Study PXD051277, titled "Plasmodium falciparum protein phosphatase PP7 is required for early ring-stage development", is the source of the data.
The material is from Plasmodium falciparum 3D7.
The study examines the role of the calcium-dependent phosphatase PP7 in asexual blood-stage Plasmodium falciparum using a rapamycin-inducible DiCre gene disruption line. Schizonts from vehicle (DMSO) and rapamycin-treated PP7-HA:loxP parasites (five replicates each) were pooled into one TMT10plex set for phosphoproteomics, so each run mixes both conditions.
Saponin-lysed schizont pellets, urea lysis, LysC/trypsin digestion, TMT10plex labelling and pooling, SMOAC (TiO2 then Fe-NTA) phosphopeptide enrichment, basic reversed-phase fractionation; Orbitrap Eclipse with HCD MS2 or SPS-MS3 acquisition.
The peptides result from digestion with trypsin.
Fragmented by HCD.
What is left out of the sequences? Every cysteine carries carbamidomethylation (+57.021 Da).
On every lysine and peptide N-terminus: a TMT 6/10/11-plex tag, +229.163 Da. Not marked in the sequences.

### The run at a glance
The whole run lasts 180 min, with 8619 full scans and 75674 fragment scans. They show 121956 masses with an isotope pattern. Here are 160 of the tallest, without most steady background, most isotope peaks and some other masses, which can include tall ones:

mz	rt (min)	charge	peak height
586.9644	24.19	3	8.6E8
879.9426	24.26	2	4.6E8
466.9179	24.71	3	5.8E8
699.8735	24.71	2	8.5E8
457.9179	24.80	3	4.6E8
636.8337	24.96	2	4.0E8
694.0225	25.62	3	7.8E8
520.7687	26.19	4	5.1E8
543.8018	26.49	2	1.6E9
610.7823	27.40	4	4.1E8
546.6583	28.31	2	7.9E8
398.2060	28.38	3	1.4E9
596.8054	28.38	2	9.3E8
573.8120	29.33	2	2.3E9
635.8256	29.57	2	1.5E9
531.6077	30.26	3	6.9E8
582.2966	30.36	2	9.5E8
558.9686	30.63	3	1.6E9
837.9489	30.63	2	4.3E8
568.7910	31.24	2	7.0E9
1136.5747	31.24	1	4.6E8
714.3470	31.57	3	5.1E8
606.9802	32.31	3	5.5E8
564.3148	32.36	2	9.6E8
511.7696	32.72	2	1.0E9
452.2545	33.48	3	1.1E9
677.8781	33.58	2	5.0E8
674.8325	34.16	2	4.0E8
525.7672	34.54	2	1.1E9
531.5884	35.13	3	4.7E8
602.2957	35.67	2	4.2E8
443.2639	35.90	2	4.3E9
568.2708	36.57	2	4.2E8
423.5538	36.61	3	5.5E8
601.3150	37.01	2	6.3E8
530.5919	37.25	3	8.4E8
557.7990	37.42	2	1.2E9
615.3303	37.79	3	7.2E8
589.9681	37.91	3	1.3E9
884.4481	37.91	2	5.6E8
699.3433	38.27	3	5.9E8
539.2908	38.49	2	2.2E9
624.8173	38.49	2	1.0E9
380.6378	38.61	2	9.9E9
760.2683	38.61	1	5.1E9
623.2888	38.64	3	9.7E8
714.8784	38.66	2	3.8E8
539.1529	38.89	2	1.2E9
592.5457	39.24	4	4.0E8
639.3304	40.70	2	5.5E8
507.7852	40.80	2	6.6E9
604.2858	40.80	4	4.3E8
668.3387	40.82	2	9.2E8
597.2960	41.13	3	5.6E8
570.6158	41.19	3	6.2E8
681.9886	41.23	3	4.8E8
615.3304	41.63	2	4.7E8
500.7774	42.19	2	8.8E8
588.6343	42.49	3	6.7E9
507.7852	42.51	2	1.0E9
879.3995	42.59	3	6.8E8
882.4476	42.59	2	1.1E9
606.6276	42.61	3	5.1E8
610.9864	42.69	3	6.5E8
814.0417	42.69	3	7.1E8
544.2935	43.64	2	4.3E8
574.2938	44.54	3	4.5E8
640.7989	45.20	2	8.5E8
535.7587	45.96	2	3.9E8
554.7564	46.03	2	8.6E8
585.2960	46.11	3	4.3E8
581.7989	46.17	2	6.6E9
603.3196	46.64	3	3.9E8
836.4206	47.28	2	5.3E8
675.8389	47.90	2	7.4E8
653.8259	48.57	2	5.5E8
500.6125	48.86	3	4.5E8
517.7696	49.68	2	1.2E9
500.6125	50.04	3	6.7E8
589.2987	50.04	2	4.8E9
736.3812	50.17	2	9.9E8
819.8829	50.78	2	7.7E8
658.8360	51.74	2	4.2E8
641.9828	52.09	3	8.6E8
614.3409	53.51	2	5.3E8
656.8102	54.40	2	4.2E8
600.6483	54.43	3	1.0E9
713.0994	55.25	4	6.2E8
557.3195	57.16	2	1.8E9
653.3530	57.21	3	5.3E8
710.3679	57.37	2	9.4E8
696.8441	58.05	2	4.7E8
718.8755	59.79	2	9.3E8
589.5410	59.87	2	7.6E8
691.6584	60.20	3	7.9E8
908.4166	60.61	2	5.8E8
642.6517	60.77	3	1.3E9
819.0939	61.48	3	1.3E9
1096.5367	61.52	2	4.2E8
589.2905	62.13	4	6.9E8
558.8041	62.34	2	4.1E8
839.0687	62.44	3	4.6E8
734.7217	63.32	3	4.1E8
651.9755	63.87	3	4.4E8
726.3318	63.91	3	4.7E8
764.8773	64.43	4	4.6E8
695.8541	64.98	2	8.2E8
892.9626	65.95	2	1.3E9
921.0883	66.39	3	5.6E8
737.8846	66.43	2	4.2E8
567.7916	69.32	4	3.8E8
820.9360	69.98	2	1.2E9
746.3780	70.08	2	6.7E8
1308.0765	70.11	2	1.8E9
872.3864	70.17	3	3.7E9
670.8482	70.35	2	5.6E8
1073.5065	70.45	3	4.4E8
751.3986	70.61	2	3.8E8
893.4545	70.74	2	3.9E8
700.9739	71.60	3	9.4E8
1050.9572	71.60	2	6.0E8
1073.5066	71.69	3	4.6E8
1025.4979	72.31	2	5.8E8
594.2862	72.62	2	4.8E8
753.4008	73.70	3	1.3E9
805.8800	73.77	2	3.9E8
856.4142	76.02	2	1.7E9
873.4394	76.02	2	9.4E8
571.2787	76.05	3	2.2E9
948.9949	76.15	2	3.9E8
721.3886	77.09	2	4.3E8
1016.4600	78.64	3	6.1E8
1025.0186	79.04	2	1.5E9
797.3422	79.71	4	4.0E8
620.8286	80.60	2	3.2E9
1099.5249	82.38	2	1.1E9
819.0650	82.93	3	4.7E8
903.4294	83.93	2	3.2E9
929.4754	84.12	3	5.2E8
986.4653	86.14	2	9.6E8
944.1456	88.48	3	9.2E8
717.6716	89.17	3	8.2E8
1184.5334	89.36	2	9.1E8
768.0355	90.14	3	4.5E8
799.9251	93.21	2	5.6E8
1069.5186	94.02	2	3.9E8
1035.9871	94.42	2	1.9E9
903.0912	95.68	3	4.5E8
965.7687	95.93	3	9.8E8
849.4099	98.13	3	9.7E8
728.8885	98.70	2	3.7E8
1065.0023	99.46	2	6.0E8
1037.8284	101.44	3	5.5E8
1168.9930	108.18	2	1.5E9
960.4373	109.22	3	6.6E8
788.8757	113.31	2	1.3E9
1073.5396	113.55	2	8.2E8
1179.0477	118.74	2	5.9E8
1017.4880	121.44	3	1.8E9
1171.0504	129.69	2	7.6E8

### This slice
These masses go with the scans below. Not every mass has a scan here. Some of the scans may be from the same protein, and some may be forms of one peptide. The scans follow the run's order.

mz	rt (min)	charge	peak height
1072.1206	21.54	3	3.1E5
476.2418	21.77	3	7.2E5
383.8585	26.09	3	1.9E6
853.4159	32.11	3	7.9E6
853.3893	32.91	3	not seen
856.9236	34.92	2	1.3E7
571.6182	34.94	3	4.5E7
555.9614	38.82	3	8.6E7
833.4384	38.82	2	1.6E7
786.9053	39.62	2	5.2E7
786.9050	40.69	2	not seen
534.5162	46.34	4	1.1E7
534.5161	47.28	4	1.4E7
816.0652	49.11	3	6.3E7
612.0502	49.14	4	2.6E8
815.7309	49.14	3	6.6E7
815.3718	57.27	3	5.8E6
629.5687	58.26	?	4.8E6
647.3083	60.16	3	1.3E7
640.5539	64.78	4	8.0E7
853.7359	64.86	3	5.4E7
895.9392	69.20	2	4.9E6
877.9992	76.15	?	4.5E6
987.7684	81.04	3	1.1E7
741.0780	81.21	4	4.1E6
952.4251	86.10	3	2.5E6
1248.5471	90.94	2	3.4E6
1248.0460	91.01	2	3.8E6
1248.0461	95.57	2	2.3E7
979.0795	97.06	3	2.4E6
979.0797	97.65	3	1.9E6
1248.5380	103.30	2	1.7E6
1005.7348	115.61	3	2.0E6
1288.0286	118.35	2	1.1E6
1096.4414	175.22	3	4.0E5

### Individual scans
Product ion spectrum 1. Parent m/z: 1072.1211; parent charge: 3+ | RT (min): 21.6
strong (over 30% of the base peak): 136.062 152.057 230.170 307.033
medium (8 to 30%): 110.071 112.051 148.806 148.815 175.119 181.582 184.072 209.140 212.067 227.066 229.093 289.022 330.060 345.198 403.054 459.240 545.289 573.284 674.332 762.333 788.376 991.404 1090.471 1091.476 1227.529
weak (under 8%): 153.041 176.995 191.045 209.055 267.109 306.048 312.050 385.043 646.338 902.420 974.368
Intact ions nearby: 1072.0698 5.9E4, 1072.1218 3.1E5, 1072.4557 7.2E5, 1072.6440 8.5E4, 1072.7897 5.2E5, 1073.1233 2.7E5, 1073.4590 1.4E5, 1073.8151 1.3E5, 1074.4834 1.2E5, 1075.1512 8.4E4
Ion assignments:
- y1, 175.12
- y6, 762.33
- y8, 991.40
- y9, 1090.47
- y10, 1227.53
- b1, 345.20
- b2, 459.24
- b3, 573.28
- b4, 674.33
- b5, 788.38
- b6, 902.42
- y8-NH3, 974.37
- a3, 545.29
- a4, 646.34
- imm H, 110.07
- tag ion, 230.17
- y9 iso1, 1091.48
What it could be: {"DNNTNNNNNNSNNNAEHVNDNMNNNR": 0.90}
Source protein: Ubiquitin-like protein, putative (PF3D7_0922100, Q8I2T2)

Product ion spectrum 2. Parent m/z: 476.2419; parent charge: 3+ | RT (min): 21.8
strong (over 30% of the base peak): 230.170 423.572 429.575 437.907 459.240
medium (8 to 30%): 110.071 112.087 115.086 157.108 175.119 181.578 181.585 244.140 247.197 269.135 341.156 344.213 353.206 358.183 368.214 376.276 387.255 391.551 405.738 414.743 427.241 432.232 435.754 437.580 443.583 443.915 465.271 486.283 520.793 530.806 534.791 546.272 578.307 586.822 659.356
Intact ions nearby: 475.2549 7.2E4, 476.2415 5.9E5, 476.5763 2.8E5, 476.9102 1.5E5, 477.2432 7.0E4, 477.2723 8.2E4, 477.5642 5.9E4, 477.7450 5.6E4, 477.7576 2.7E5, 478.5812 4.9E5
Ion assignments:
- y1, 175.12
- b1, 344.21
- b2, 459.24
- b3, 546.27
- b4, 659.36
- b6²⁺, 486.28
- y1-H2O, 157.11
- y2-H3PO4, 244.14
- y3-H3PO4, 358.18
- y7-H3PO4²⁺, 435.75
- b7-NH3²⁺, 534.79
- prec-H3PO4³⁺, 443.58
- imm R-NH3, 112.09
- tag ion, 230.17
- prec-H3PO4³⁺ iso1, 443.92
What it could be: {"NDSLRRNS(ph)R": 0.99}
Source protein: Ubiquitin-like protein, putative (PF3D7_0922100, Q8I2T2)

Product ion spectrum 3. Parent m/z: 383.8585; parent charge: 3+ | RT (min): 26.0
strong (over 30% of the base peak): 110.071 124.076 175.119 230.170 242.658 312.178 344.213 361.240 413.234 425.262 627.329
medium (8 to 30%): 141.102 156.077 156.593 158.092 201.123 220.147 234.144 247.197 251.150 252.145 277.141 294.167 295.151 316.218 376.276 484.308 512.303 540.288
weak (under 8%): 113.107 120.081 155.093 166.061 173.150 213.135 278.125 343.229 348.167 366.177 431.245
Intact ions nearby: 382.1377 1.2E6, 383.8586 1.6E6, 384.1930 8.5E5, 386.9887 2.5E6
Ion assignments:
- y1, 175.12
- y2, 312.18
- y2²⁺, 156.59
- y3, 425.26
- y3²⁺, 213.14
- y4, 540.29
- b1, 344.21
- y1-NH3, 158.09
- y2-H2O, 294.17
- y2-NH3, 295.15
- b2-H3PO4, 413.23
- b3-H3PO4, 512.30
- b4-H3PO4, 627.33
- a1, 316.22
- internal LH, 251.15
- internal DLH, 366.18
- imm H, 110.07
- tag ion, 230.17
What it could be: {"NS(ph)VDLHR": 0.99}
Source protein: Ubiquitin-like protein, putative (PF3D7_0922100, Q8I2T2)

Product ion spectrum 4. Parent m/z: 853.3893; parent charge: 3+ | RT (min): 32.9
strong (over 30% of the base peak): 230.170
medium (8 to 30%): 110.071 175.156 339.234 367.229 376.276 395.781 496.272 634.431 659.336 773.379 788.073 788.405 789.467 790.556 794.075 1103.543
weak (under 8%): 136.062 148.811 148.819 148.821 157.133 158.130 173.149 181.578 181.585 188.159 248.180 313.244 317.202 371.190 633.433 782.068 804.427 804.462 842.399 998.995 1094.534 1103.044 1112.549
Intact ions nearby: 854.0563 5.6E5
Ion assignments:
- y1, 376.28
- y3, 790.56
- y3²⁺, 395.78
- b1, 367.23
- b2, 496.27
- b3, 659.34
- b4, 773.38
- b5-H3PO4, 842.40
- a1, 339.23
- imm H, 110.07
- tag ion, 230.17
What it could be: {"HEYNS(ph)NNSGSS(ph)SDGKK": 0.15, "HEYNS(ph)NNSGS(ph)SSDGKK": 0.15, "HEYNS(ph)NNS(ph)GSSSDGKK": 0.15, "HEYNS(ph)NNSGSSS(ph)DGKK": 0.10, "anything else": 0.45}
The peaks do not settle the modification site.
Source protein: Ubiquitin-like protein, putative (PF3D7_0922100, Q8I2T2), if the peptide is right

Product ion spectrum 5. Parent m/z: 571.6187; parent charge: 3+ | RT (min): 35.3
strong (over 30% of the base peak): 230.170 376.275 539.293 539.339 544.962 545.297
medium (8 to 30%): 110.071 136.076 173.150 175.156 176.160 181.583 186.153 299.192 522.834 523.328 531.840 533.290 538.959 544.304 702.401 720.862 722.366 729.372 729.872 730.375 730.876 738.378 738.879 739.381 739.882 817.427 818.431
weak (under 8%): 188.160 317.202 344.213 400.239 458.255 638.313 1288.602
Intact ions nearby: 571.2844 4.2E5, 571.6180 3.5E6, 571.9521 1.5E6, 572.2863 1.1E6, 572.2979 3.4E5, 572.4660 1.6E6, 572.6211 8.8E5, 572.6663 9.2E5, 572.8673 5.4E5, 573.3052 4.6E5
Ion assignments:
- y1, 376.28
- y2, 539.34
- y3, 702.40
- y4, 817.43
- b1, 317.20
- b2-H3PO4, 400.24
- prec-H3PO4³⁺, 538.96
- imm Y, 136.08
- tag ion, 230.17
- prec-H3PO4³⁺ iso1, 539.29
What it could be: {"ST(ph)NQRDYYK": 0.90, "S(ph)TNQRDYYK": 0.10}
The peaks do not settle the modification site.
Source protein: Ubiquitin-like protein, putative (PF3D7_0922100, Q8I2T2)

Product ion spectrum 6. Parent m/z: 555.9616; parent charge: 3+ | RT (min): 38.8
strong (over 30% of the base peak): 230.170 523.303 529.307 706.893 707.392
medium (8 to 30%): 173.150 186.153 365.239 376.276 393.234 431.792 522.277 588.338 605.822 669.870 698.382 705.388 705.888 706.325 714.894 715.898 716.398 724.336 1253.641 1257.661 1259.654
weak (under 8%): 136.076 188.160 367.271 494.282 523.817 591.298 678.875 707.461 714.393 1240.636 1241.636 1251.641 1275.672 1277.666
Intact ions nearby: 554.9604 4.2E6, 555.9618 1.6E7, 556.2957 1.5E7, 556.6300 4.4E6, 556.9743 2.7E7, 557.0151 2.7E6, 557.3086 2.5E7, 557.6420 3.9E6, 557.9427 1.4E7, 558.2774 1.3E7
Ion assignments:
- y1, 376.28
- y2²⁺, 367.27
- y3²⁺, 431.79
- b1, 393.23
- b2, 522.28
- y5-H3PO4²⁺, 523.82
- y6-H3PO4²⁺, 588.34
- b3-H3PO4, 591.30
- b4-H3PO4, 706.33
- a1, 365.24
- a2, 494.28
- prec-H3PO4³⁺, 523.30
- imm Y, 136.08
- tag ion, 230.17
What it could be: {"YES(ph)DEKK": 0.99}
Source protein: Ubiquitin-like protein, putative (PF3D7_0922100, Q8I2T2)

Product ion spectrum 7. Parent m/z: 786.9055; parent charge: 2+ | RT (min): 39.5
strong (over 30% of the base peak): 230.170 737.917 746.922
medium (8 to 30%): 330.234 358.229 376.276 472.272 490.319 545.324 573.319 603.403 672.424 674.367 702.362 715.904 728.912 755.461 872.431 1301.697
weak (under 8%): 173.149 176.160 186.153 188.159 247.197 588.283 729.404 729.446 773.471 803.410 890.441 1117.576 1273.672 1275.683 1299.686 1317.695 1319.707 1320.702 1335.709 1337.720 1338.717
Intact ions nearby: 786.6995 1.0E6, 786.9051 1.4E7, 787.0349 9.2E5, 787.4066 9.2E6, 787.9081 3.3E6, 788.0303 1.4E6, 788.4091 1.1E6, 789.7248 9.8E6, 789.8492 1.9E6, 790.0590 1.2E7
Ion assignments:
- y1, 376.28
- y2, 490.32
- y3, 603.40
- b1, 358.23
- b2, 472.27
- b3, 573.32
- b4, 702.36
- b5, 803.41
- y4-H3PO4, 672.42
- y5-H3PO4, 773.47
- b6-H3PO4, 872.43
- a1, 330.23
- a3, 545.32
- a4, 674.37
- prec-H3PO4²⁺, 737.92
- tag ion, 230.17
What it could be: {"QNTETS(ph)LNK": 0.99}
Source protein: Ubiquitin-like protein, putative (PF3D7_0922100, Q8I2T2)

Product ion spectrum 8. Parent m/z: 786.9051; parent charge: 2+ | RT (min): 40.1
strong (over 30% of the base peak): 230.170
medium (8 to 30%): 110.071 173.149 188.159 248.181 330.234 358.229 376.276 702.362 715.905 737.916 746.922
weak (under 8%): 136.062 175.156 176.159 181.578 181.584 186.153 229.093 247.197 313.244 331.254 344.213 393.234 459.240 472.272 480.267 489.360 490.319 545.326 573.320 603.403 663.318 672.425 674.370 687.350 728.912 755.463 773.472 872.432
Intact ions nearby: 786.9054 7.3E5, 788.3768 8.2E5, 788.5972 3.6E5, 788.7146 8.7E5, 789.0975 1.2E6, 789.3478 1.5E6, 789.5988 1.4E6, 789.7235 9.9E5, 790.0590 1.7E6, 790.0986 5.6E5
Same precursor as scan 7. Recurring here: that scan's b1, b2, b3, b4, y1, y2 and y3.
Ion assignments:
- y1, 376.28
- y2, 490.32
- y3, 603.40
- b1, 358.23
- b2, 472.27
- b3, 573.32
- b4, 702.36
- y4-H3PO4, 672.43
- y5-H3PO4, 773.47
- b6-H3PO4, 872.43
- a1, 330.23
- a3, 545.33
- a4, 674.37
- prec-H3PO4²⁺, 737.92
- tag ion, 230.17
What it could be: {"QNTETS(ph)LNK": 0.80, "QNTET(ph)SLNK": 0.15}
The peaks do not settle the modification site.
Source protein: Ubiquitin-like protein, putative (PF3D7_0922100, Q8I2T2)

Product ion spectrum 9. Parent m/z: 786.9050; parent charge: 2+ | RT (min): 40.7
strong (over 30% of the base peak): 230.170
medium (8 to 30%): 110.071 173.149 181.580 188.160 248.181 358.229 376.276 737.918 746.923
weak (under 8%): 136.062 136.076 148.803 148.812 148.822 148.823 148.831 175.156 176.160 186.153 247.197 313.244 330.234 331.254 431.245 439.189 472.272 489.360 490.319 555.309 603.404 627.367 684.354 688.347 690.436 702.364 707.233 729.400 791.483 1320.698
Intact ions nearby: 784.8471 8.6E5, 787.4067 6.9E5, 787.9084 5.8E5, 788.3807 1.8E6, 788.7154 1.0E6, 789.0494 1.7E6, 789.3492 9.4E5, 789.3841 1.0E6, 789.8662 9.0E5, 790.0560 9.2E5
Same precursor as scan 7. A modification may sit on another residue here, which would move the fragments between the two sites. Shared peaks include that scan's b1, b2, y1, y2 and y3.
Ion assignments:
- y1, 376.28
- y2, 490.32
- y3, 603.40
- y4, 690.44
- y5, 791.48
- b1, 358.23
- b2, 472.27
- b3-H3PO4, 555.31
- b4-H3PO4, 684.35
- a1, 330.23
- prec-H3PO4²⁺, 737.92
- tag ion, 230.17
What it could be: {"QNT(ph)ETSLNK": 0.95, "QNTET(ph)SLNK": 0.05}
The peaks do not settle the modification site.
Source protein: Ubiquitin-like protein, putative (PF3D7_0922100, Q8I2T2)

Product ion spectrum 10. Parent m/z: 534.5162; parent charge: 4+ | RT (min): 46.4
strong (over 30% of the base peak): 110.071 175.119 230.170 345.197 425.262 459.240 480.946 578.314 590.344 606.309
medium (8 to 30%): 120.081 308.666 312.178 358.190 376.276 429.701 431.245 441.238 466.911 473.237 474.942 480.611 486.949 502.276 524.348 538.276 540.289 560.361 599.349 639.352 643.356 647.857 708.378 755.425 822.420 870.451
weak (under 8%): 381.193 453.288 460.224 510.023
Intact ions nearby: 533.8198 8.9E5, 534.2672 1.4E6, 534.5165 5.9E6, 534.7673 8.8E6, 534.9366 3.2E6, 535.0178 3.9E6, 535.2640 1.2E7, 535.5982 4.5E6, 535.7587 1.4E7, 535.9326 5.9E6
Against scan 3, the neutral mass is about 985.48 Da heavier. Recurring here: scan 3's y1, y2, y3 and y4.
Ion assignments:
- y1, 175.12
- y2, 312.18
- y3, 425.26
- y4, 540.29
- y5, 639.35
- b1, 345.20
- b2, 459.24
- b3, 606.31
- b5²⁺, 429.70
- y6-H3PO4, 708.38
- y7-H3PO4, 822.42
- y8-H3PO4²⁺, 590.34
- y9-H3PO4²⁺, 647.86
- a2, 431.25
- a3, 578.31
- prec-H3PO4⁴⁺, 510.02
- imm H, 110.07
- imm F, 120.08
- tag ion, 230.17
What it could be: {"DNFHN(deam)KNS(ph)VDLHR": 0.90}
Source protein: Ubiquitin-like protein, putative (PF3D7_0922100, Q8I2T2)

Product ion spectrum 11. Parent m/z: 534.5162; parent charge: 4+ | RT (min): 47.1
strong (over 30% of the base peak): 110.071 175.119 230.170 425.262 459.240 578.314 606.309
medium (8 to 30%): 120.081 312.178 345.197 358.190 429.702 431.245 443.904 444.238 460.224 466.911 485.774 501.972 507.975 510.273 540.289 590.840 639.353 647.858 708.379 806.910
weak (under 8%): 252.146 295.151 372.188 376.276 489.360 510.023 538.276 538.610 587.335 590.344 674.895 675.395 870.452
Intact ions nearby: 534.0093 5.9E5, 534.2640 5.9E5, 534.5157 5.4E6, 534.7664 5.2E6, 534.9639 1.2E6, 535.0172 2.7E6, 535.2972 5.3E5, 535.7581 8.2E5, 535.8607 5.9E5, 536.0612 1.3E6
Same precursor as scan 10. Shared peaks include scan 10's b2, b3, b5²⁺, y1, y2, y3, y4 and y5.
Ion assignments:
- y1, 175.12
- y2, 312.18
- y3, 425.26
- y4, 540.29
- y5, 639.35
- b1, 345.20
- b2, 459.24
- b3, 606.31
- b4²⁺, 372.19
- b5²⁺, 429.70
- b7³⁺, 443.90
- y2-NH3, 295.15
- y6-H3PO4, 708.38
- y8-H3PO4²⁺, 590.34
- y9-H3PO4²⁺, 647.86
- b10-H3PO4²⁺, 806.91
- a2, 431.25
- a3, 578.31
- prec-H3PO4⁴⁺, 510.02
- internal N(deam)KN, 587.34
- imm H, 110.07
- imm F, 120.08
- tag ion, 230.17
- b7³⁺ iso1, 444.24
- prec-H3PO4⁴⁺ iso1, 510.27
- y8-H3PO4²⁺ iso1, 590.84
What it could be: {"DNFHN(deam)KNS(ph)VDLHR": 0.75, "DNFHNKN(deam)S(ph)VDLHR": 0.15}
Source protein: Ubiquitin-like protein, putative (PF3D7_0922100, Q8I2T2)

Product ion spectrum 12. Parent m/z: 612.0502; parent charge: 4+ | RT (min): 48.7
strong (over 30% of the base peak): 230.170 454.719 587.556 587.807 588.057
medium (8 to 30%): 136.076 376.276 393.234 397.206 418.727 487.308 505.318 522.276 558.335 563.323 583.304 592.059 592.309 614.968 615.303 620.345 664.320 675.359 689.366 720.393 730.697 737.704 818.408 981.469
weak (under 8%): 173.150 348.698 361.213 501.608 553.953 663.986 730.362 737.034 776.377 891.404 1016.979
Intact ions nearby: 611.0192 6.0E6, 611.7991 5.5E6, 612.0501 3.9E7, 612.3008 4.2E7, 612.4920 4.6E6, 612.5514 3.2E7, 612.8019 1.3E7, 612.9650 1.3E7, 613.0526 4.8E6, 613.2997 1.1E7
Ion assignments:
- y1, 376.28
- y2, 505.32
- y3, 620.35
- b1, 393.23
- b2, 522.28
- b4²⁺, 397.21
- b5²⁺, 454.72
- y2-H2O, 487.31
- y4-H3PO4, 689.37
- y5-H3PO4, 818.41
- y6-H3PO4, 981.47
- y8-H3PO4²⁺, 720.39
- b4-NH3, 776.38
- b5-NH3, 891.40
- b7-NH3²⁺, 675.36
- prec-H3PO4⁴⁺, 587.56
- imm Y, 136.08
- tag ion, 230.17
- prec-H3PO4⁴⁺ iso1, 587.81
- prec-H3PO4⁴⁺ iso2, 588.06
What it could be: {"YERDDTKYES(ph)DEK": 0.98}
Source protein: Ubiquitin-like protein, putative (PF3D7_0922100, Q8I2T2)

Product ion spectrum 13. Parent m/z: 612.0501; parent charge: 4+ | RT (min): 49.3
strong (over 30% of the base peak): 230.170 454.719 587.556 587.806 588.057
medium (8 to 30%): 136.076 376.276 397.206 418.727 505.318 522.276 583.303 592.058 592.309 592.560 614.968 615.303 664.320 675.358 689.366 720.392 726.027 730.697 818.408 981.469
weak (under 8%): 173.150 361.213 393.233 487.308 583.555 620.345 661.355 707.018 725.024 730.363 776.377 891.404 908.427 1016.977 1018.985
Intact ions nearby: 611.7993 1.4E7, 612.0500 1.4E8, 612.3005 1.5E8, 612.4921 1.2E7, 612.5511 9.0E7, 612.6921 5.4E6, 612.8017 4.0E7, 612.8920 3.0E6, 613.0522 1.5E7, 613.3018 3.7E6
The same precursor as scan 12. Shared peaks include scan 12's b1, b2, b4²⁺, b5²⁺, y1, y2 and y3.
Ion assignments:
- y1, 376.28
- y2, 505.32
- y3, 620.35
- b1, 393.23
- b2, 522.28
- b4²⁺, 397.21
- b5, 908.43
- b5²⁺, 454.72
- y2-H2O, 487.31
- y4-H3PO4, 689.37
- y5-H3PO4, 818.41
- y6-H3PO4, 981.47
- y8-H3PO4²⁺, 720.39
- b3-NH3, 661.36
- b4-NH3, 776.38
- b5-NH3, 891.40
- b7-NH3²⁺, 675.36
- prec-H3PO4⁴⁺, 587.56
- imm Y, 136.08
- tag ion, 230.17
- prec-H3PO4⁴⁺ iso1, 587.81
- prec-H3PO4⁴⁺ iso2, 588.06
What it could be: {"YERDDTKYES(ph)DEK": 0.98}
Source protein: Ubiquitin-like protein, putative (PF3D7_0922100, Q8I2T2)

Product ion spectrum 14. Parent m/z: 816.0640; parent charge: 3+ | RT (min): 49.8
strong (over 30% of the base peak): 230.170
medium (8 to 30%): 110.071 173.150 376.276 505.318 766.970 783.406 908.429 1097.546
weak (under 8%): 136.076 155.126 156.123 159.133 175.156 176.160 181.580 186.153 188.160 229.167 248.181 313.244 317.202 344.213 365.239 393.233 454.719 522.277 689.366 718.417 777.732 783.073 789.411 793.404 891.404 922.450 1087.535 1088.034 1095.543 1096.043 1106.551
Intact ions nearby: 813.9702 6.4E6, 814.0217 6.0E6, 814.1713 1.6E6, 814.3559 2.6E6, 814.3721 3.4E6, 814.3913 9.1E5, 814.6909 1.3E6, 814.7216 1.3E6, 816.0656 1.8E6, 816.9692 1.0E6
Ion assignments:
- y1, 376.28
- y2, 505.32
- b1, 393.23
- b2, 522.28
- b4, 793.40
- b5, 908.43
- b5²⁺, 454.72
- y4-H3PO4, 689.37
- b5-NH3, 891.40
- a1, 365.24
- prec-H3PO4³⁺, 783.07
- imm Y, 136.08
- tag ion, 230.17
- prec-H3PO4³⁺ iso1, 783.41
What it could be: {"YERDDTKYES(ph)DEK with an M+1 precursor": 0.60, "YERDDTKY(ph)ESDEK with an M+1 precursor": 0.20, "YERDDT(ph)KYESDEK with an M+1 precursor": 0.10}
The peaks do not settle the modification site.
Source protein: Ubiquitin-like protein, putative (PF3D7_0922100, Q8I2T2)

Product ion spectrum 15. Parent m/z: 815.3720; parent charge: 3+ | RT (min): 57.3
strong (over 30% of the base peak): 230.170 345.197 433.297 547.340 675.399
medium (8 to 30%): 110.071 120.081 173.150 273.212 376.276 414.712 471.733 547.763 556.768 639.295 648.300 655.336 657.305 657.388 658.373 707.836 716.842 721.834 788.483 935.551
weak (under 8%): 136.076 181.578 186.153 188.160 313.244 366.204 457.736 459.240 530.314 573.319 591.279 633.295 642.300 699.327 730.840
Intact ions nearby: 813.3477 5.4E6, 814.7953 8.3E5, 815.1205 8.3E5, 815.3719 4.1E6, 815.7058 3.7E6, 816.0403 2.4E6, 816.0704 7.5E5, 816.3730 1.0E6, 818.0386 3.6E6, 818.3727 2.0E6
Ion assignments:
- y1, 376.28
- y2, 433.30
- y3, 547.34
- y4, 675.40
- y5, 788.48
- y6, 935.55
- b1, 345.20
- b2, 459.24
- y3-NH3, 530.31
- y4-H2O, 657.39
- y4-NH3, 658.37
- b4-NH3, 655.34
- b6-H3PO4²⁺, 414.71
- b7-H3PO4²⁺, 471.73
- imm F, 120.08
- tag ion, 230.17
What it could be: {"DNRGSS(ph)NSTS(ph)NFIQNGK": 0.30, "DNRGSS(ph)NS(ph)TSNFIQNGK": 0.25, "DNRGSS(ph)NST(ph)SNFIQNGK": 0.20, "DNRGS(ph)SNSTS(ph)NFIQNGK": 0.10, "anything else": 0.15}
The peaks do not settle the modification site.
Source protein: Ubiquitin-like protein, putative (PF3D7_0922100, Q8I2T2)

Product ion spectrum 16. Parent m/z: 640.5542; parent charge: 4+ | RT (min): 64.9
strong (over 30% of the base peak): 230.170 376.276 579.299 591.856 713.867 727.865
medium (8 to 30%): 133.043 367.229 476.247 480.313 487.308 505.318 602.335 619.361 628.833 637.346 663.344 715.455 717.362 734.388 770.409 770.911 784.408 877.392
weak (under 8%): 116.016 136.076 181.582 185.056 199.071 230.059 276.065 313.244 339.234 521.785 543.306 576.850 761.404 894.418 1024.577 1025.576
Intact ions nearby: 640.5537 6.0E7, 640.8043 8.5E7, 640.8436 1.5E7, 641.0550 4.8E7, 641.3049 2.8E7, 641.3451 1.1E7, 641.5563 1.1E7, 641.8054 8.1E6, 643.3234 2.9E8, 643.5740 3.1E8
Ion assignments:
- y1, 376.28
- y2, 505.32
- y3, 619.36
- y4, 734.39
- y5, 894.42
- b1, 367.23
- b2, 480.31
- b6²⁺, 521.79
- b7²⁺, 579.30
- b8²⁺, 628.83
- y2-H2O, 487.31
- y3-NH3, 602.34
- y4-NH3, 717.36
- y5-NH3, 877.39
- b9-H3PO4²⁺, 663.34
- b10-H3PO4²⁺, 727.87
- b11-H3PO4²⁺, 784.41
- a1, 339.23
- internal CD, 276.07
- imm C(cam), 133.04
- imm Y, 136.08
- tag ion, 230.17
What it could be: {"HIYQRDDVS(ph)EICDNEK": 0.99}
Source protein: Ubiquitin-like protein, putative (PF3D7_0922100, Q8I2T2)

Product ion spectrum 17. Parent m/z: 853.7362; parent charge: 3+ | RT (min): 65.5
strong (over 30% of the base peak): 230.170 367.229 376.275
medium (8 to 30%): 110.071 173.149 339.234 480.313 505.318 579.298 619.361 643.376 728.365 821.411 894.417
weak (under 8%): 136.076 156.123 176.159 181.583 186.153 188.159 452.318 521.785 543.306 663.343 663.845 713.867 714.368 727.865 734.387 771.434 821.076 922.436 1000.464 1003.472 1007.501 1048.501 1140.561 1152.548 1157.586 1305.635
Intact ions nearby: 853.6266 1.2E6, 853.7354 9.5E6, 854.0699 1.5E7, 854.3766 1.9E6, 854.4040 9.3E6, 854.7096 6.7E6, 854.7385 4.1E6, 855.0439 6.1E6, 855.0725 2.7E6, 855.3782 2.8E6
The same neutral mass as scan 16, in a different charge state. Recurring here: that scan's b2, b6²⁺, b7²⁺, y1, y2, y3, y4 and y5.
Ion assignments:
- y1, 376.28
- y2, 505.32
- y3, 619.36
- y4, 734.39
- y5, 894.42
- y6, 1007.50
- b1, 367.23
- b2, 480.31
- b3, 643.38
- b4, 771.43
- b6²⁺, 521.79
- b7, 1157.59
- b7²⁺, 579.30
- b7-NH3, 1140.56
- b9-H3PO4²⁺, 663.34
- b10-H3PO4²⁺, 727.87
- a1, 339.23
- a2, 452.32
- prec-H3PO4³⁺, 821.08
- imm H, 110.07
- imm Y, 136.08
- tag ion, 230.17
- b9-H3PO4²⁺ iso1, 663.85
- b10-H3PO4²⁺ iso1, 728.37
What it could be: {"HIYQRDDVS(ph)EICDNEK": 0.99}
Source protein: Ubiquitin-like protein, putative (PF3D7_0922100, Q8I2T2)

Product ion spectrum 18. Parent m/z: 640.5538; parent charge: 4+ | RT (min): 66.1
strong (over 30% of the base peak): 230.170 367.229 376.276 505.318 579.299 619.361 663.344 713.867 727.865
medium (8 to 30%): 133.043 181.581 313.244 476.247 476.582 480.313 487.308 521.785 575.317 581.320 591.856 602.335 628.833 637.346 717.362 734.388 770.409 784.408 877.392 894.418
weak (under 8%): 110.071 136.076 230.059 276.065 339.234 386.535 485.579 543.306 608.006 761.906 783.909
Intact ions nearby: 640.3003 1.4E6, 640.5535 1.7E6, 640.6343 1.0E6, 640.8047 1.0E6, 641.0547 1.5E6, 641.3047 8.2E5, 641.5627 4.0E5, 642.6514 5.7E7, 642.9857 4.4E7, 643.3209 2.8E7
The same neutral mass as scan 17, in a different charge state. Recurring here: that scan's b2, b6²⁺, b7²⁺, y1, y2, y3, y4 and y5.
Ion assignments:
- y1, 376.28
- y2, 505.32
- y3, 619.36
- y4, 734.39
- y5, 894.42
- b1, 367.23
- b2, 480.31
- b6²⁺, 521.79
- b7²⁺, 579.30
- b7³⁺, 386.54
- b8²⁺, 628.83
- y2-H2O, 487.31
- y3-NH3, 602.34
- y4-NH3, 717.36
- y5-NH3, 877.39
- b9-H3PO4²⁺, 663.34
- b10-H3PO4²⁺, 727.87
- b11-H3PO4²⁺, 784.41
- a1, 339.23
- internal CD, 276.07
- imm H, 110.07
- imm C(cam), 133.04
- imm Y, 136.08
- tag ion, 230.17
What it could be: {"HIYQRDDVS(ph)EICDNEK": 0.99}
Source protein: Ubiquitin-like protein, putative (PF3D7_0922100, Q8I2T2)

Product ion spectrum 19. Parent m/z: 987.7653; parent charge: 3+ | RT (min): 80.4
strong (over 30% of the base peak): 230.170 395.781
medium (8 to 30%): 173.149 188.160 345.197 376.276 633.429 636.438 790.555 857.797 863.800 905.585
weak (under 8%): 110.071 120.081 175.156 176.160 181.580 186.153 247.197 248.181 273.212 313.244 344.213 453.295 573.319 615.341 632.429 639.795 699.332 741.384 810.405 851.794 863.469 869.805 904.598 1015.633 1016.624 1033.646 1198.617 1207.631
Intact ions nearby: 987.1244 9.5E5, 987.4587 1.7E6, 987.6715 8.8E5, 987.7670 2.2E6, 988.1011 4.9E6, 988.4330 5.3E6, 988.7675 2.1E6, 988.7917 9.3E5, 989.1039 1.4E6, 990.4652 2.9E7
Ion assignments:
- y1, 376.28
- y3, 790.56
- y3²⁺, 395.78
- y4, 904.60
- b1, 345.20
- b3, 615.34
- y5-NH3, 1015.63
- b5-H3PO4, 741.38
- imm F, 120.08
- tag ion, 230.17
What it could be: {"DNRGS(ph)S(ph)NS(ph)TS(ph)NFIQNGKK": 0.25, "DNRGS(ph)S(ph)NST(ph)S(ph)NFIQNGKK": 0.20, "DNRGS(ph)S(ph)NS(ph)T(ph)SNFIQNGKK": 0.15, "DNRGS(ph)SNS(ph)T(ph)S(ph)NFIQNGKK": 0.15, "anything else": 0.25}
The peaks do not settle the modification site.
Source protein: Ubiquitin-like protein, putative (PF3D7_0922100, Q8I2T2), if the peptide is right

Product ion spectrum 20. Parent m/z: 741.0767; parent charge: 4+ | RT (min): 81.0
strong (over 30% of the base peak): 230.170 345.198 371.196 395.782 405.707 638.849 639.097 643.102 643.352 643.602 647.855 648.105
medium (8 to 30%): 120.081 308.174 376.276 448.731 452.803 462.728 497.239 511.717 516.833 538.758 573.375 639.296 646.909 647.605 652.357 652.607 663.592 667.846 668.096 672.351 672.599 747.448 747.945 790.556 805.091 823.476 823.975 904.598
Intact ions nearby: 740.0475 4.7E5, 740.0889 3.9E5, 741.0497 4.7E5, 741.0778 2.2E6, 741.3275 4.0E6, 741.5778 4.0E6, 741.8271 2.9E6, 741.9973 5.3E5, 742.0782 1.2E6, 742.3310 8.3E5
Ion assignments:
- y1, 376.28
- y3, 790.56
- y3²⁺, 395.78
- y4, 904.60
- y4²⁺, 452.80
- y5²⁺, 516.83
- y6²⁺, 573.38
- y7²⁺, 646.91
- y9²⁺, 747.45
- b1, 345.20
- b3²⁺, 308.17
- b5-H3PO4²⁺, 371.20
- b7-H3PO4²⁺, 511.72
- imm F, 120.08
- tag ion, 230.17
- y9²⁺ iso1, 747.95
What it could be: {"DNRGS(ph)S(ph)NS(ph)T(ph)SNFIQNGKK": 0.50, "DNRGS(ph)S(ph)NS(ph)TS(ph)NFIQNGKK": 0.25, "DNRGS(ph)S(ph)NST(ph)S(ph)NFIQNGKK": 0.20}
The peaks do not settle the modification site.
Source protein: Ubiquitin-like protein, putative (PF3D7_0922100, Q8I2T2)

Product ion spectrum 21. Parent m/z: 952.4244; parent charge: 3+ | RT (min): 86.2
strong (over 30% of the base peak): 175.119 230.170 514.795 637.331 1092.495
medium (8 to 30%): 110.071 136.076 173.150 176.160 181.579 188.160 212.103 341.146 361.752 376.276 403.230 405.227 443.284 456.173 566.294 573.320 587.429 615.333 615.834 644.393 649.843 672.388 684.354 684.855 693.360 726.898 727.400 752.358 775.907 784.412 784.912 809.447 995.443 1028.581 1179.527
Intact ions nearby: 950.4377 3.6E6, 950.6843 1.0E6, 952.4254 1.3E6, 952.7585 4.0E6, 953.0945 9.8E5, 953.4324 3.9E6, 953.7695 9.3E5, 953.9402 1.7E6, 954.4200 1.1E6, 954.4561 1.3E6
Ion assignments:
- y1, 175.12
- y3, 403.23
- y4, 566.29
- y5, 637.33
- y6, 752.36
- y8, 995.44
- y9, 1092.50
- b1, 587.43
- b4, 1028.58
- b4²⁺, 514.80
- b6²⁺, 615.33
- b7-H3PO4²⁺, 649.84
- b8-H3PO4²⁺, 693.36
- internal PN, 212.10
- internal PNE, 341.15
- internal PNED, 456.17
- imm Y, 136.08
- tag ion, 230.17
- b6²⁺ iso1, 615.83
What it could be: {"KYYDSNS(ph)SIS(ph)PNEDAYVER": 0.60, "KYYDSNS(ph)S(ph)ISPNEDAYVER": 0.25, "KYYDSNSS(ph)IS(ph)PNEDAYVER": 0.05}
The peaks do not settle the modification site.
Source protein: Ubiquitin-like protein, putative (PF3D7_0922100, Q8I2T2)

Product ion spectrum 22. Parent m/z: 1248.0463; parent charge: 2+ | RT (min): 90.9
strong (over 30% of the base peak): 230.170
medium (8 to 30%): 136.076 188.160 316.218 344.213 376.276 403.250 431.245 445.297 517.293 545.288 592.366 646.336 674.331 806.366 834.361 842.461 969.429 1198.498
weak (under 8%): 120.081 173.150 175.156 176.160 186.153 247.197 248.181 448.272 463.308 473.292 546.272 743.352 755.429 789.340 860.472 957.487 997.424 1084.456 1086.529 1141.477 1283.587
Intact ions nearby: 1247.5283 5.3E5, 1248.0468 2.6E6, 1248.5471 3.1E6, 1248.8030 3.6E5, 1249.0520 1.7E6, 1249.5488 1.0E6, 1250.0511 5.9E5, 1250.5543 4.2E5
Ion assignments:
- y1, 376.28
- b1, 344.21
- b2, 431.25
- b3, 545.29
- b4, 674.33
- b5, 834.36
- b6, 997.42
- b7, 1084.46
- b8, 1141.48
- b9, 1198.50
- y2-H3PO4, 445.30
- y3-H3PO4, 592.37
- y4-H3PO4, 755.43
- y5-H3PO4, 842.46
- y6-H3PO4, 957.49
- y7-H3PO4, 1086.53
- a1, 316.22
- a2, 403.25
- a3, 517.29
- a4, 646.34
- a5, 806.37
- a6, 969.43
- imm F, 120.08
- imm Y, 136.08
- tag ion, 230.17
What it could be: {"NSNECYSGGIEDSYFS(ph)K": 0.95}
Source protein: Ubiquitin-like protein, putative (PF3D7_0922100, Q8I2T2)

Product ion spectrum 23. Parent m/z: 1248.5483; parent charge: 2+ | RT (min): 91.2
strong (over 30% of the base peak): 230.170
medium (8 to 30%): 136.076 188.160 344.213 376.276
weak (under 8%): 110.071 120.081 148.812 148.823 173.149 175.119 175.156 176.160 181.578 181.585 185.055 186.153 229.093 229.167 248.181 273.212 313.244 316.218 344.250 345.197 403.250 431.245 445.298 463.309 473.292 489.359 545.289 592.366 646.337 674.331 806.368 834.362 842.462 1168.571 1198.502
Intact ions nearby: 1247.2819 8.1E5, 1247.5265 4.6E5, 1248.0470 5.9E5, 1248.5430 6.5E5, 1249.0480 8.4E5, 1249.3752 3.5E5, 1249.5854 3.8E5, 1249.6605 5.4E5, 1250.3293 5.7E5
Ion assignments:
- y1, 376.28
- b1, 344.21
- b2, 431.25
- b3, 545.29
- b4, 674.33
- b5, 834.36
- b9, 1198.50
- y2-H3PO4, 445.30
- y3-H3PO4, 592.37
- y5-H3PO4, 842.46
- a1, 316.22
- a2, 403.25
- a4, 646.34
- a5, 806.37
- imm F, 120.08
- imm Y, 136.08
- tag ion, 230.17
What it could be: {"NSNECYSGGIEDSYFS(ph)K with an M+1 precursor": 0.60, "NSNECYSGGIEDS(ph)YFSK with an M+1 precursor": 0.35}
The peaks do not settle the modification site.
Source protein: Ubiquitin-like protein, putative (PF3D7_0922100, Q8I2T2)

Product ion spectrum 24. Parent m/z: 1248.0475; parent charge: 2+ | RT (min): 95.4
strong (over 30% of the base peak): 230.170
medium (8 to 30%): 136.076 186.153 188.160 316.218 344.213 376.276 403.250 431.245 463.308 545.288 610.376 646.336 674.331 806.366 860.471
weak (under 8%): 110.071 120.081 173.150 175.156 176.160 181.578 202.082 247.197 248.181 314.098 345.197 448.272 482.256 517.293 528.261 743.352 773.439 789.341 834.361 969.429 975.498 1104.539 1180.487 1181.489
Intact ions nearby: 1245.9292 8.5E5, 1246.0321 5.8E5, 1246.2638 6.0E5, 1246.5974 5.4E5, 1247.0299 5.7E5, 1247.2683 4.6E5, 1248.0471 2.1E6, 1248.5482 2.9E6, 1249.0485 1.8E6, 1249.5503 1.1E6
Same precursor as scan 22, but 4 min later. A modification may sit on another residue here, which would move the fragments between the two sites. The peaks in common include that scan's b1, b2, b3, b4, b5 and y1.
Ion assignments:
- y1, 376.28
- y2, 463.31
- y3, 610.38
- y4, 773.44
- y5, 860.47
- y6, 975.50
- y7, 1104.54
- b1, 344.21
- b2, 431.25
- b3, 545.29
- b4, 674.33
- b5, 834.36
- b3-NH3, 528.26
- b9-H3PO4, 1180.49
- a1, 316.22
- a2, 403.25
- a3, 517.29
- a4, 646.34
- a5, 806.37
- internal SN, 202.08
- imm F, 120.08
- imm Y, 136.08
- tag ion, 230.17
- b9-H3PO4 iso1, 1181.49
What it could be: {"NSNECYS(ph)GGIEDSYFSK": 0.90, "NSNECY(ph)SGGIEDSYFSK": 0.05}
The peaks do not settle the modification site.
Source protein: Ubiquitin-like protein, putative (PF3D7_0922100, Q8I2T2)

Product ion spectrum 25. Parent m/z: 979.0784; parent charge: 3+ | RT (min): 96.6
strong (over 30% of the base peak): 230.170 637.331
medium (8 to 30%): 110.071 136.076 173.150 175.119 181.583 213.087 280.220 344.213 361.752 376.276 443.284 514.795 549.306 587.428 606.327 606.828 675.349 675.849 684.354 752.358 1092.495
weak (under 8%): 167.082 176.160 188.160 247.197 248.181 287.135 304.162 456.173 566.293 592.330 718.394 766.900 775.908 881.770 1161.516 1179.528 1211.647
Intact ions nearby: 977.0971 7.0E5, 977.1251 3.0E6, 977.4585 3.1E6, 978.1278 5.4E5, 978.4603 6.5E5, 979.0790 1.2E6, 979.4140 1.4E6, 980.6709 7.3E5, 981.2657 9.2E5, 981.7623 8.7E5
Ion assignments:
- y1, 175.12
- y2, 304.16
- y4, 566.29
- y5, 637.33
- y6, 752.36
- y9, 1092.50
- b1, 587.43
- b4²⁺, 514.80
- y2-NH3, 287.14
- y10-H3PO4, 1161.52
- b5-H3PO4²⁺, 549.31
- b6-H3PO4, 1211.65
- b6-H3PO4²⁺, 606.33
- internal PNED, 456.17
- imm Y, 136.08
- tag ion, 230.17
- b6-H3PO4²⁺ iso1, 606.83
What it could be: {"KYYDS(ph)NSS(ph)IS(ph)PNEDAYVER": 0.40, "KYYDS(ph)NS(ph)SIS(ph)PNEDAYVER": 0.30, "KYYDS(ph)NS(ph)S(ph)ISPNEDAYVER": 0.30}
The peaks do not settle the modification site.
Source protein: Ubiquitin-like protein, putative (PF3D7_0922100, Q8I2T2)

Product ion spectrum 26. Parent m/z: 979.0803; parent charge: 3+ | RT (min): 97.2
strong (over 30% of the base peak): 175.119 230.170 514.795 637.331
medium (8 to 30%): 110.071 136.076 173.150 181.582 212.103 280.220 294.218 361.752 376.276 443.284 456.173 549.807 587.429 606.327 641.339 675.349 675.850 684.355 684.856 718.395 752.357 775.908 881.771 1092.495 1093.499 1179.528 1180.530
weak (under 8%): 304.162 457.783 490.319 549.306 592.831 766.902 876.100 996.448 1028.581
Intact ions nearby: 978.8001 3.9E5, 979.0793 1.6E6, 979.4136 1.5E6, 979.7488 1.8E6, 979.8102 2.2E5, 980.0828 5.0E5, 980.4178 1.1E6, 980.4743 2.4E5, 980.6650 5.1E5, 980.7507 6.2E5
Ion assignments:
- y1, 175.12
- y2, 304.16
- y5, 637.33
- y6, 752.36
- y9, 1092.50
- y10, 1179.53
- b1, 587.43
- b1²⁺, 294.22
- b4, 1028.58
- b4²⁺, 514.80
- b5-H3PO4²⁺, 549.31
- b6-H3PO4²⁺, 606.33
- internal PNED, 456.17
- imm Y, 136.08
- tag ion, 230.17
- b5-H3PO4²⁺ iso1, 549.81
- y9 iso1, 1093.50
- y10 iso1, 1180.53
What it could be: {"KYYDS(ph)NS(ph)S(ph)ISPNEDAYVER": 0.70, "KYYDS(ph)NSS(ph)IS(ph)PNEDAYVER": 0.15, "KYYDS(ph)NS(ph)SIS(ph)PNEDAYVER": 0.10}
The peaks do not settle the modification site.
Source protein: Ubiquitin-like protein, putative (PF3D7_0922100, Q8I2T2)

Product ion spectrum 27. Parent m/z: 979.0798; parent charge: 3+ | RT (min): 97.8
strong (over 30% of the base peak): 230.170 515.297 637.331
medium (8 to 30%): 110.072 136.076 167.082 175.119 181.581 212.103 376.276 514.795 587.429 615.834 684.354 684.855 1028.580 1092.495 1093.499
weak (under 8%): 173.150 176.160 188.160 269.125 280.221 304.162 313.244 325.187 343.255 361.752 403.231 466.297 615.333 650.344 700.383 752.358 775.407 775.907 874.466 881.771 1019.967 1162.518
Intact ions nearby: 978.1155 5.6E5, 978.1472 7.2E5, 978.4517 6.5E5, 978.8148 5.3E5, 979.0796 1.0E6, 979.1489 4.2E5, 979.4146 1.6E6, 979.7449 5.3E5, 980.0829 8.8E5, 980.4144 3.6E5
Ion assignments:
- y1, 175.12
- y2, 304.16
- y3, 403.23
- y5, 637.33
- y6, 752.36
- y9, 1092.50
- b1, 587.43
- b4, 1028.58
- b4²⁺, 514.80
- b6²⁺, 615.33
- imm Y, 136.08
- tag ion, 230.17
- b4²⁺ iso1, 515.30
- b6²⁺ iso1, 615.83
- y9 iso1, 1093.50
What it could be: {"KYYDSNS(ph)S(ph)IS(ph)PNEDAYVER": 0.75, "KYYDS(ph)NSS(ph)IS(ph)PNEDAYVER": 0.10, "KYYDS(ph)NS(ph)SIS(ph)PNEDAYVER": 0.10}
The peaks do not settle the modification site.
Source protein: Ubiquitin-like protein, putative (PF3D7_0922100, Q8I2T2)

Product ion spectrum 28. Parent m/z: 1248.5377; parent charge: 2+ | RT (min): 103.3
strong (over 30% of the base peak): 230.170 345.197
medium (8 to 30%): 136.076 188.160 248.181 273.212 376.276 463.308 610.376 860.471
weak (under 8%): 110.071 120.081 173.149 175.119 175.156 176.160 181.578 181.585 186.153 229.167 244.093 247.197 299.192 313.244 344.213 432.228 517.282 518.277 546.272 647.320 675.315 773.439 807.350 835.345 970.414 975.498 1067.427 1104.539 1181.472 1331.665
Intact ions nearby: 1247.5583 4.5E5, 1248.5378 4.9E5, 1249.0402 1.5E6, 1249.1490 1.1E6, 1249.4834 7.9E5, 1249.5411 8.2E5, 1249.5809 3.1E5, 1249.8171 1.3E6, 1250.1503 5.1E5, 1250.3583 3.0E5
Ion assignments:
- y1, 376.28
- y2, 463.31
- y3, 610.38
- y4, 773.44
- y5, 860.47
- y6, 975.50
- y7, 1104.54
- y10, 1331.67
- b1, 345.20
- b7-H3PO4, 1067.43
- b9-H3PO4, 1181.47
- imm F, 120.08
- imm Y, 136.08
- tag ion, 230.17
What it could be: {"N(deam)S(ph)NECYSGGIEDSYFSK": 0.45, "NS(ph)N(deam)ECYSGGIEDSYFSK": 0.45}
Source protein: Ubiquitin-like protein, putative (PF3D7_0922100, Q8I2T2)

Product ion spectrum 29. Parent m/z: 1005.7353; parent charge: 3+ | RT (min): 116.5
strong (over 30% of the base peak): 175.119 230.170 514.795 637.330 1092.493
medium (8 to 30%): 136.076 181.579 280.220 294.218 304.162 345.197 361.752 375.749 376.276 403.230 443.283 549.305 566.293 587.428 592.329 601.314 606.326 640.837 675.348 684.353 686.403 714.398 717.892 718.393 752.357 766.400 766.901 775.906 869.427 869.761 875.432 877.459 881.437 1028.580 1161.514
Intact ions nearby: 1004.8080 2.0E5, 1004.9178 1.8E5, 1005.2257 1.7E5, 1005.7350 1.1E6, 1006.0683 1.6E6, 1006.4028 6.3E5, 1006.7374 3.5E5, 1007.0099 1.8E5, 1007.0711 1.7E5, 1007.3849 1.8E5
Ion assignments:
- y1, 175.12
- y2, 304.16
- y3, 403.23
- y4, 566.29
- y5, 637.33
- y6, 752.36
- y9, 1092.49
- b1, 587.43
- b1²⁺, 294.22
- b2²⁺, 375.75
- b4, 1028.58
- b4²⁺, 514.80
- y10-H3PO4, 1161.51
- b5-H3PO4²⁺, 549.31
- b6-H3PO4²⁺, 606.33
- imm Y, 136.08
- tag ion, 230.17
What it could be: {"KYYDS(ph)NS(ph)S(ph)IS(ph)PNEDAYVER": 0.99}
Source protein: Ubiquitin-like protein, putative (PF3D7_0922100, Q8I2T2)

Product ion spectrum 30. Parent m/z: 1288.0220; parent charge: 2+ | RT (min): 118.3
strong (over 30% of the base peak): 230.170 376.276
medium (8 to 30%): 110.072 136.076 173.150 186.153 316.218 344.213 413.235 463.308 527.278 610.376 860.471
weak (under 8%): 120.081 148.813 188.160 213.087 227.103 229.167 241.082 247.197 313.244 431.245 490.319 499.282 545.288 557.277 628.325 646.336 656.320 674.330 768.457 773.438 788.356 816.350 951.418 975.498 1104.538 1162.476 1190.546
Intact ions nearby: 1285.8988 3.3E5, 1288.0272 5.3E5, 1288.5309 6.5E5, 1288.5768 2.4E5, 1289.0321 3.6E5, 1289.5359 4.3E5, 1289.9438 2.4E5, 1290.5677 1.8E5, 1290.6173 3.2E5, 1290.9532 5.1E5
Compared with scan 24, this peptide measures about 79.95 Da heavier. Shared peaks include that scan's b4, y1, y2, y3, y4, y5, y6 and y7.
Ion assignments:
- y1, 376.28
- y2, 463.31
- y3, 610.38
- y4, 773.44
- y5, 860.47
- y6, 975.50
- y7, 1104.54
- b1, 344.21
- b2, 431.25
- b3, 545.29
- b4, 674.33
- b2-H2O, 413.24
- b3-H2O, 527.28
- b4-H2O, 656.32
- b5-H2O, 816.35
- a1, 316.22
- a4, 646.34
- imm F, 120.08
- imm Y, 136.08
- tag ion, 230.17
What it could be: {"NSNECY(ph)S(ph)GGIEDSYFSK": 0.65, "NS(ph)NECYS(ph)GGIEDSYFSK": 0.15, "NS(ph)NECY(ph)SGGIEDSYFSK": 0.10}
The peaks do not settle the modification site.
Source protein: Ubiquitin-like protein, putative (PF3D7_0922100, Q8I2T2)

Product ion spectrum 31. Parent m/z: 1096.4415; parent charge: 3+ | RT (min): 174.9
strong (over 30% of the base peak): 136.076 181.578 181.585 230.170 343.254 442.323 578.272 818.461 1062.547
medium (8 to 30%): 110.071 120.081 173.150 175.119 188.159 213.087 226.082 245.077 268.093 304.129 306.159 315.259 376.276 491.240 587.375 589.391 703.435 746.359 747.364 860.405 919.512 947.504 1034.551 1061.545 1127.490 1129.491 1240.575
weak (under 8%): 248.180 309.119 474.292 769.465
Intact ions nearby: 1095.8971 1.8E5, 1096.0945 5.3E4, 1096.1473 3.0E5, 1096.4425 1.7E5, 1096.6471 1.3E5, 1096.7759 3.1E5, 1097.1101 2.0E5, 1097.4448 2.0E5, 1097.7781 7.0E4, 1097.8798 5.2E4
Ion assignments:
- y1, 175.12
- y2, 306.16
- y4, 491.24
- y5, 578.27
- b1, 343.25
- b2, 442.32
- b3, 589.39
- b4, 703.44
- b5, 818.46
- b6, 947.50
- b7, 1061.55
- y7-H3PO4, 746.36
- y8-H3PO4, 860.41
- a1, 315.26
- a6, 919.51
- internal DE, 245.08
- imm F, 120.08
- imm Y, 136.08
- tag ion, 230.17
- b7 iso1, 1062.55
What it could be: {"IVFNDENIEDGDYLS(ph)S(ph)ENS(ph)VSANMR": 0.40, "IVFNDENIEDGDY(ph)LSS(ph)ENS(ph)VSANMR": 0.30, "IVFNDENIEDGDY(ph)LS(ph)SENS(ph)VSANMR": 0.25}
The peaks do not settle the modification site.
Source protein: Ubiquitin-like protein, putative (PF3D7_0922100, Q8I2T2)

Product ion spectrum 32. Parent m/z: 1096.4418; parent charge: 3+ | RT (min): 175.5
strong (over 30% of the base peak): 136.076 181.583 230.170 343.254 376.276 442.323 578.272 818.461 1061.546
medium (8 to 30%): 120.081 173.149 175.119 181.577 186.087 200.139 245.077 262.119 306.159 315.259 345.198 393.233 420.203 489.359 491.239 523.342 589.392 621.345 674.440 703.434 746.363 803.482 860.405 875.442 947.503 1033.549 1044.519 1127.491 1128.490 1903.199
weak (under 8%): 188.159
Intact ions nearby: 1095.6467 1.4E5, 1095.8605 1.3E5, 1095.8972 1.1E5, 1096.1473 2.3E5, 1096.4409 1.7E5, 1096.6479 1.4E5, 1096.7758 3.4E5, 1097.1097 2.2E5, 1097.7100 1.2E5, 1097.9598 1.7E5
Ion assignments:
- y1, 175.12
- y2, 306.16
- y3, 420.20
- y4, 491.24
- y5, 578.27
- b1, 343.25
- b2, 442.32
- b3, 589.39
- b4, 703.43
- b5, 818.46
- b6, 947.50
- b7, 1061.55
- y7-H3PO4, 746.36
- y8-H3PO4, 860.41
- b7-NH3, 1044.52
- a1, 315.26
- a7, 1033.55
- internal AN, 186.09
- internal DE, 245.08
- internal FN, 262.12
- imm F, 120.08
- imm Y, 136.08
- tag ion, 230.17
What it could be: {"IVFNDENIEDGDYLS(ph)S(ph)ENS(ph)VSANMR": 0.40, "IVFNDENIEDGDY(ph)LS(ph)SENS(ph)VSANMR": 0.30, "IVFNDENIEDGDY(ph)LSS(ph)ENS(ph)VSANMR": 0.25}
The peaks do not settle the modification site.
Source protein: Ubiquitin-like protein, putative (PF3D7_0922100, Q8I2T2)

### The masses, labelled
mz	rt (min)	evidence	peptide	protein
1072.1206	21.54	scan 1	DNNTNNNNNNSNNNAEHVNDNMNNNR	Ubiquitin-like protein, putative (Q8I2T2)
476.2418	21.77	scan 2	NDSLRRNS(ph)R	Ubiquitin-like protein, putative (Q8I2T2)
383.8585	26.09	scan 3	NS(ph)VDLHR	Ubiquitin-like protein, putative (Q8I2T2)
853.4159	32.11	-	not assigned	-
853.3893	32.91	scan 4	HEYNS(ph)NNSGSS(ph)SDGKK (only a guess)	Ubiquitin-like protein, putative (Q8I2T2), if the peptide is right
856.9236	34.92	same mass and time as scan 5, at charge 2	ST(ph)NQRDYYK (site uncertain)	Ubiquitin-like protein, putative (Q8I2T2)
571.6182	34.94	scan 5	ST(ph)NQRDYYK (site uncertain)	Ubiquitin-like protein, putative (Q8I2T2)
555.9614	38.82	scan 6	YES(ph)DEKK	Ubiquitin-like protein, putative (Q8I2T2)
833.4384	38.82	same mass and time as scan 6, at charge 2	YES(ph)DEKK	Ubiquitin-like protein, putative (Q8I2T2)
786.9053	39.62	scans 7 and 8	QNTETS(ph)LNK	Ubiquitin-like protein, putative (Q8I2T2)
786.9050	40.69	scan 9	QNT(ph)ETSLNK (site uncertain)	Ubiquitin-like protein, putative (Q8I2T2)
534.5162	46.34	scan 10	DNFHN(deam)KNS(ph)VDLHR	Ubiquitin-like protein, putative (Q8I2T2)
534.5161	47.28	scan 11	DNFHN(deam)KNS(ph)VDLHR (uncertain)	Ubiquitin-like protein, putative (Q8I2T2)
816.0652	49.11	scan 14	YERDDTKYES(ph)DEK with an M+1 precursor (site uncertain)	Ubiquitin-like protein, putative (Q8I2T2)
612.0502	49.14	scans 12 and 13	YERDDTKYES(ph)DEK	Ubiquitin-like protein, putative (Q8I2T2)
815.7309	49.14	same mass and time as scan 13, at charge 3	YERDDTKYES(ph)DEK	Ubiquitin-like protein, putative (Q8I2T2)
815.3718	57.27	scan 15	DNRGSS(ph)NSTS(ph)NFIQNGK (site uncertain)	Ubiquitin-like protein, putative (Q8I2T2)
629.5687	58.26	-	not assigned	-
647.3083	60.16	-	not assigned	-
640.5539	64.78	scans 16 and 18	HIYQRDDVS(ph)EICDNEK	Ubiquitin-like protein, putative (Q8I2T2)
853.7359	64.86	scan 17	HIYQRDDVS(ph)EICDNEK	Ubiquitin-like protein, putative (Q8I2T2)
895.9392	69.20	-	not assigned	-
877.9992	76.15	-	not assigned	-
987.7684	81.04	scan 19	DNRGS(ph)S(ph)NS(ph)TS(ph)NFIQNGKK (only a guess)	Ubiquitin-like protein, putative (Q8I2T2), if the peptide is right
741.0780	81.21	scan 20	DNRGS(ph)S(ph)NS(ph)T(ph)SNFIQNGKK (site uncertain)	Ubiquitin-like protein, putative (Q8I2T2)
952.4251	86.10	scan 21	KYYDSNS(ph)SIS(ph)PNEDAYVER (site uncertain)	Ubiquitin-like protein, putative (Q8I2T2)
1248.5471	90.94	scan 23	NSNECYSGGIEDSYFS(ph)K with an M+1 precursor (site uncertain)	Ubiquitin-like protein, putative (Q8I2T2)
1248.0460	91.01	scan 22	NSNECYSGGIEDSYFS(ph)K	Ubiquitin-like protein, putative (Q8I2T2)
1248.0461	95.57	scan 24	NSNECYS(ph)GGIEDSYFSK (site uncertain)	Ubiquitin-like protein, putative (Q8I2T2)
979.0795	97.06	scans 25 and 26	KYYDS(ph)NS(ph)S(ph)ISPNEDAYVER (site uncertain)	Ubiquitin-like protein, putative (Q8I2T2)
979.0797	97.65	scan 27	KYYDSNS(ph)S(ph)IS(ph)PNEDAYVER (site uncertain)	Ubiquitin-like protein, putative (Q8I2T2)
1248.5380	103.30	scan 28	N(deam)S(ph)NECYSGGIEDSYFSK (uncertain)	Ubiquitin-like protein, putative (Q8I2T2)
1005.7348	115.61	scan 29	KYYDS(ph)NS(ph)S(ph)IS(ph)PNEDAYVER	Ubiquitin-like protein, putative (Q8I2T2)
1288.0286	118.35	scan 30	NSNECY(ph)S(ph)GGIEDSYFSK (site uncertain)	Ubiquitin-like protein, putative (Q8I2T2)
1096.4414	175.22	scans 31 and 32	IVFNDENIEDGDYLS(ph)S(ph)ENS(ph)VSANMR (site uncertain)	Ubiquitin-like protein, putative (Q8I2T2)

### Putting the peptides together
- Scans 1, 2, 3, 5, 6, 7, 8, 9, 10, 11, 12, 13, 14, 15, 16, 17, 18, 20, 21, 22, 23, 24, 25, 26, 27, 28, 29, 30, 31 and 32: 14 peptides of Ubiquitin-like protein, putative (PF3D7_0922100, Q8I2T2). These scans cover residues 82-107, 279-305, 323-331, 350-362, 365-378, 507-525, 608-623, 709-725 and 746-779 of its 1542 residues. Scans 4 and 19 may belong here too.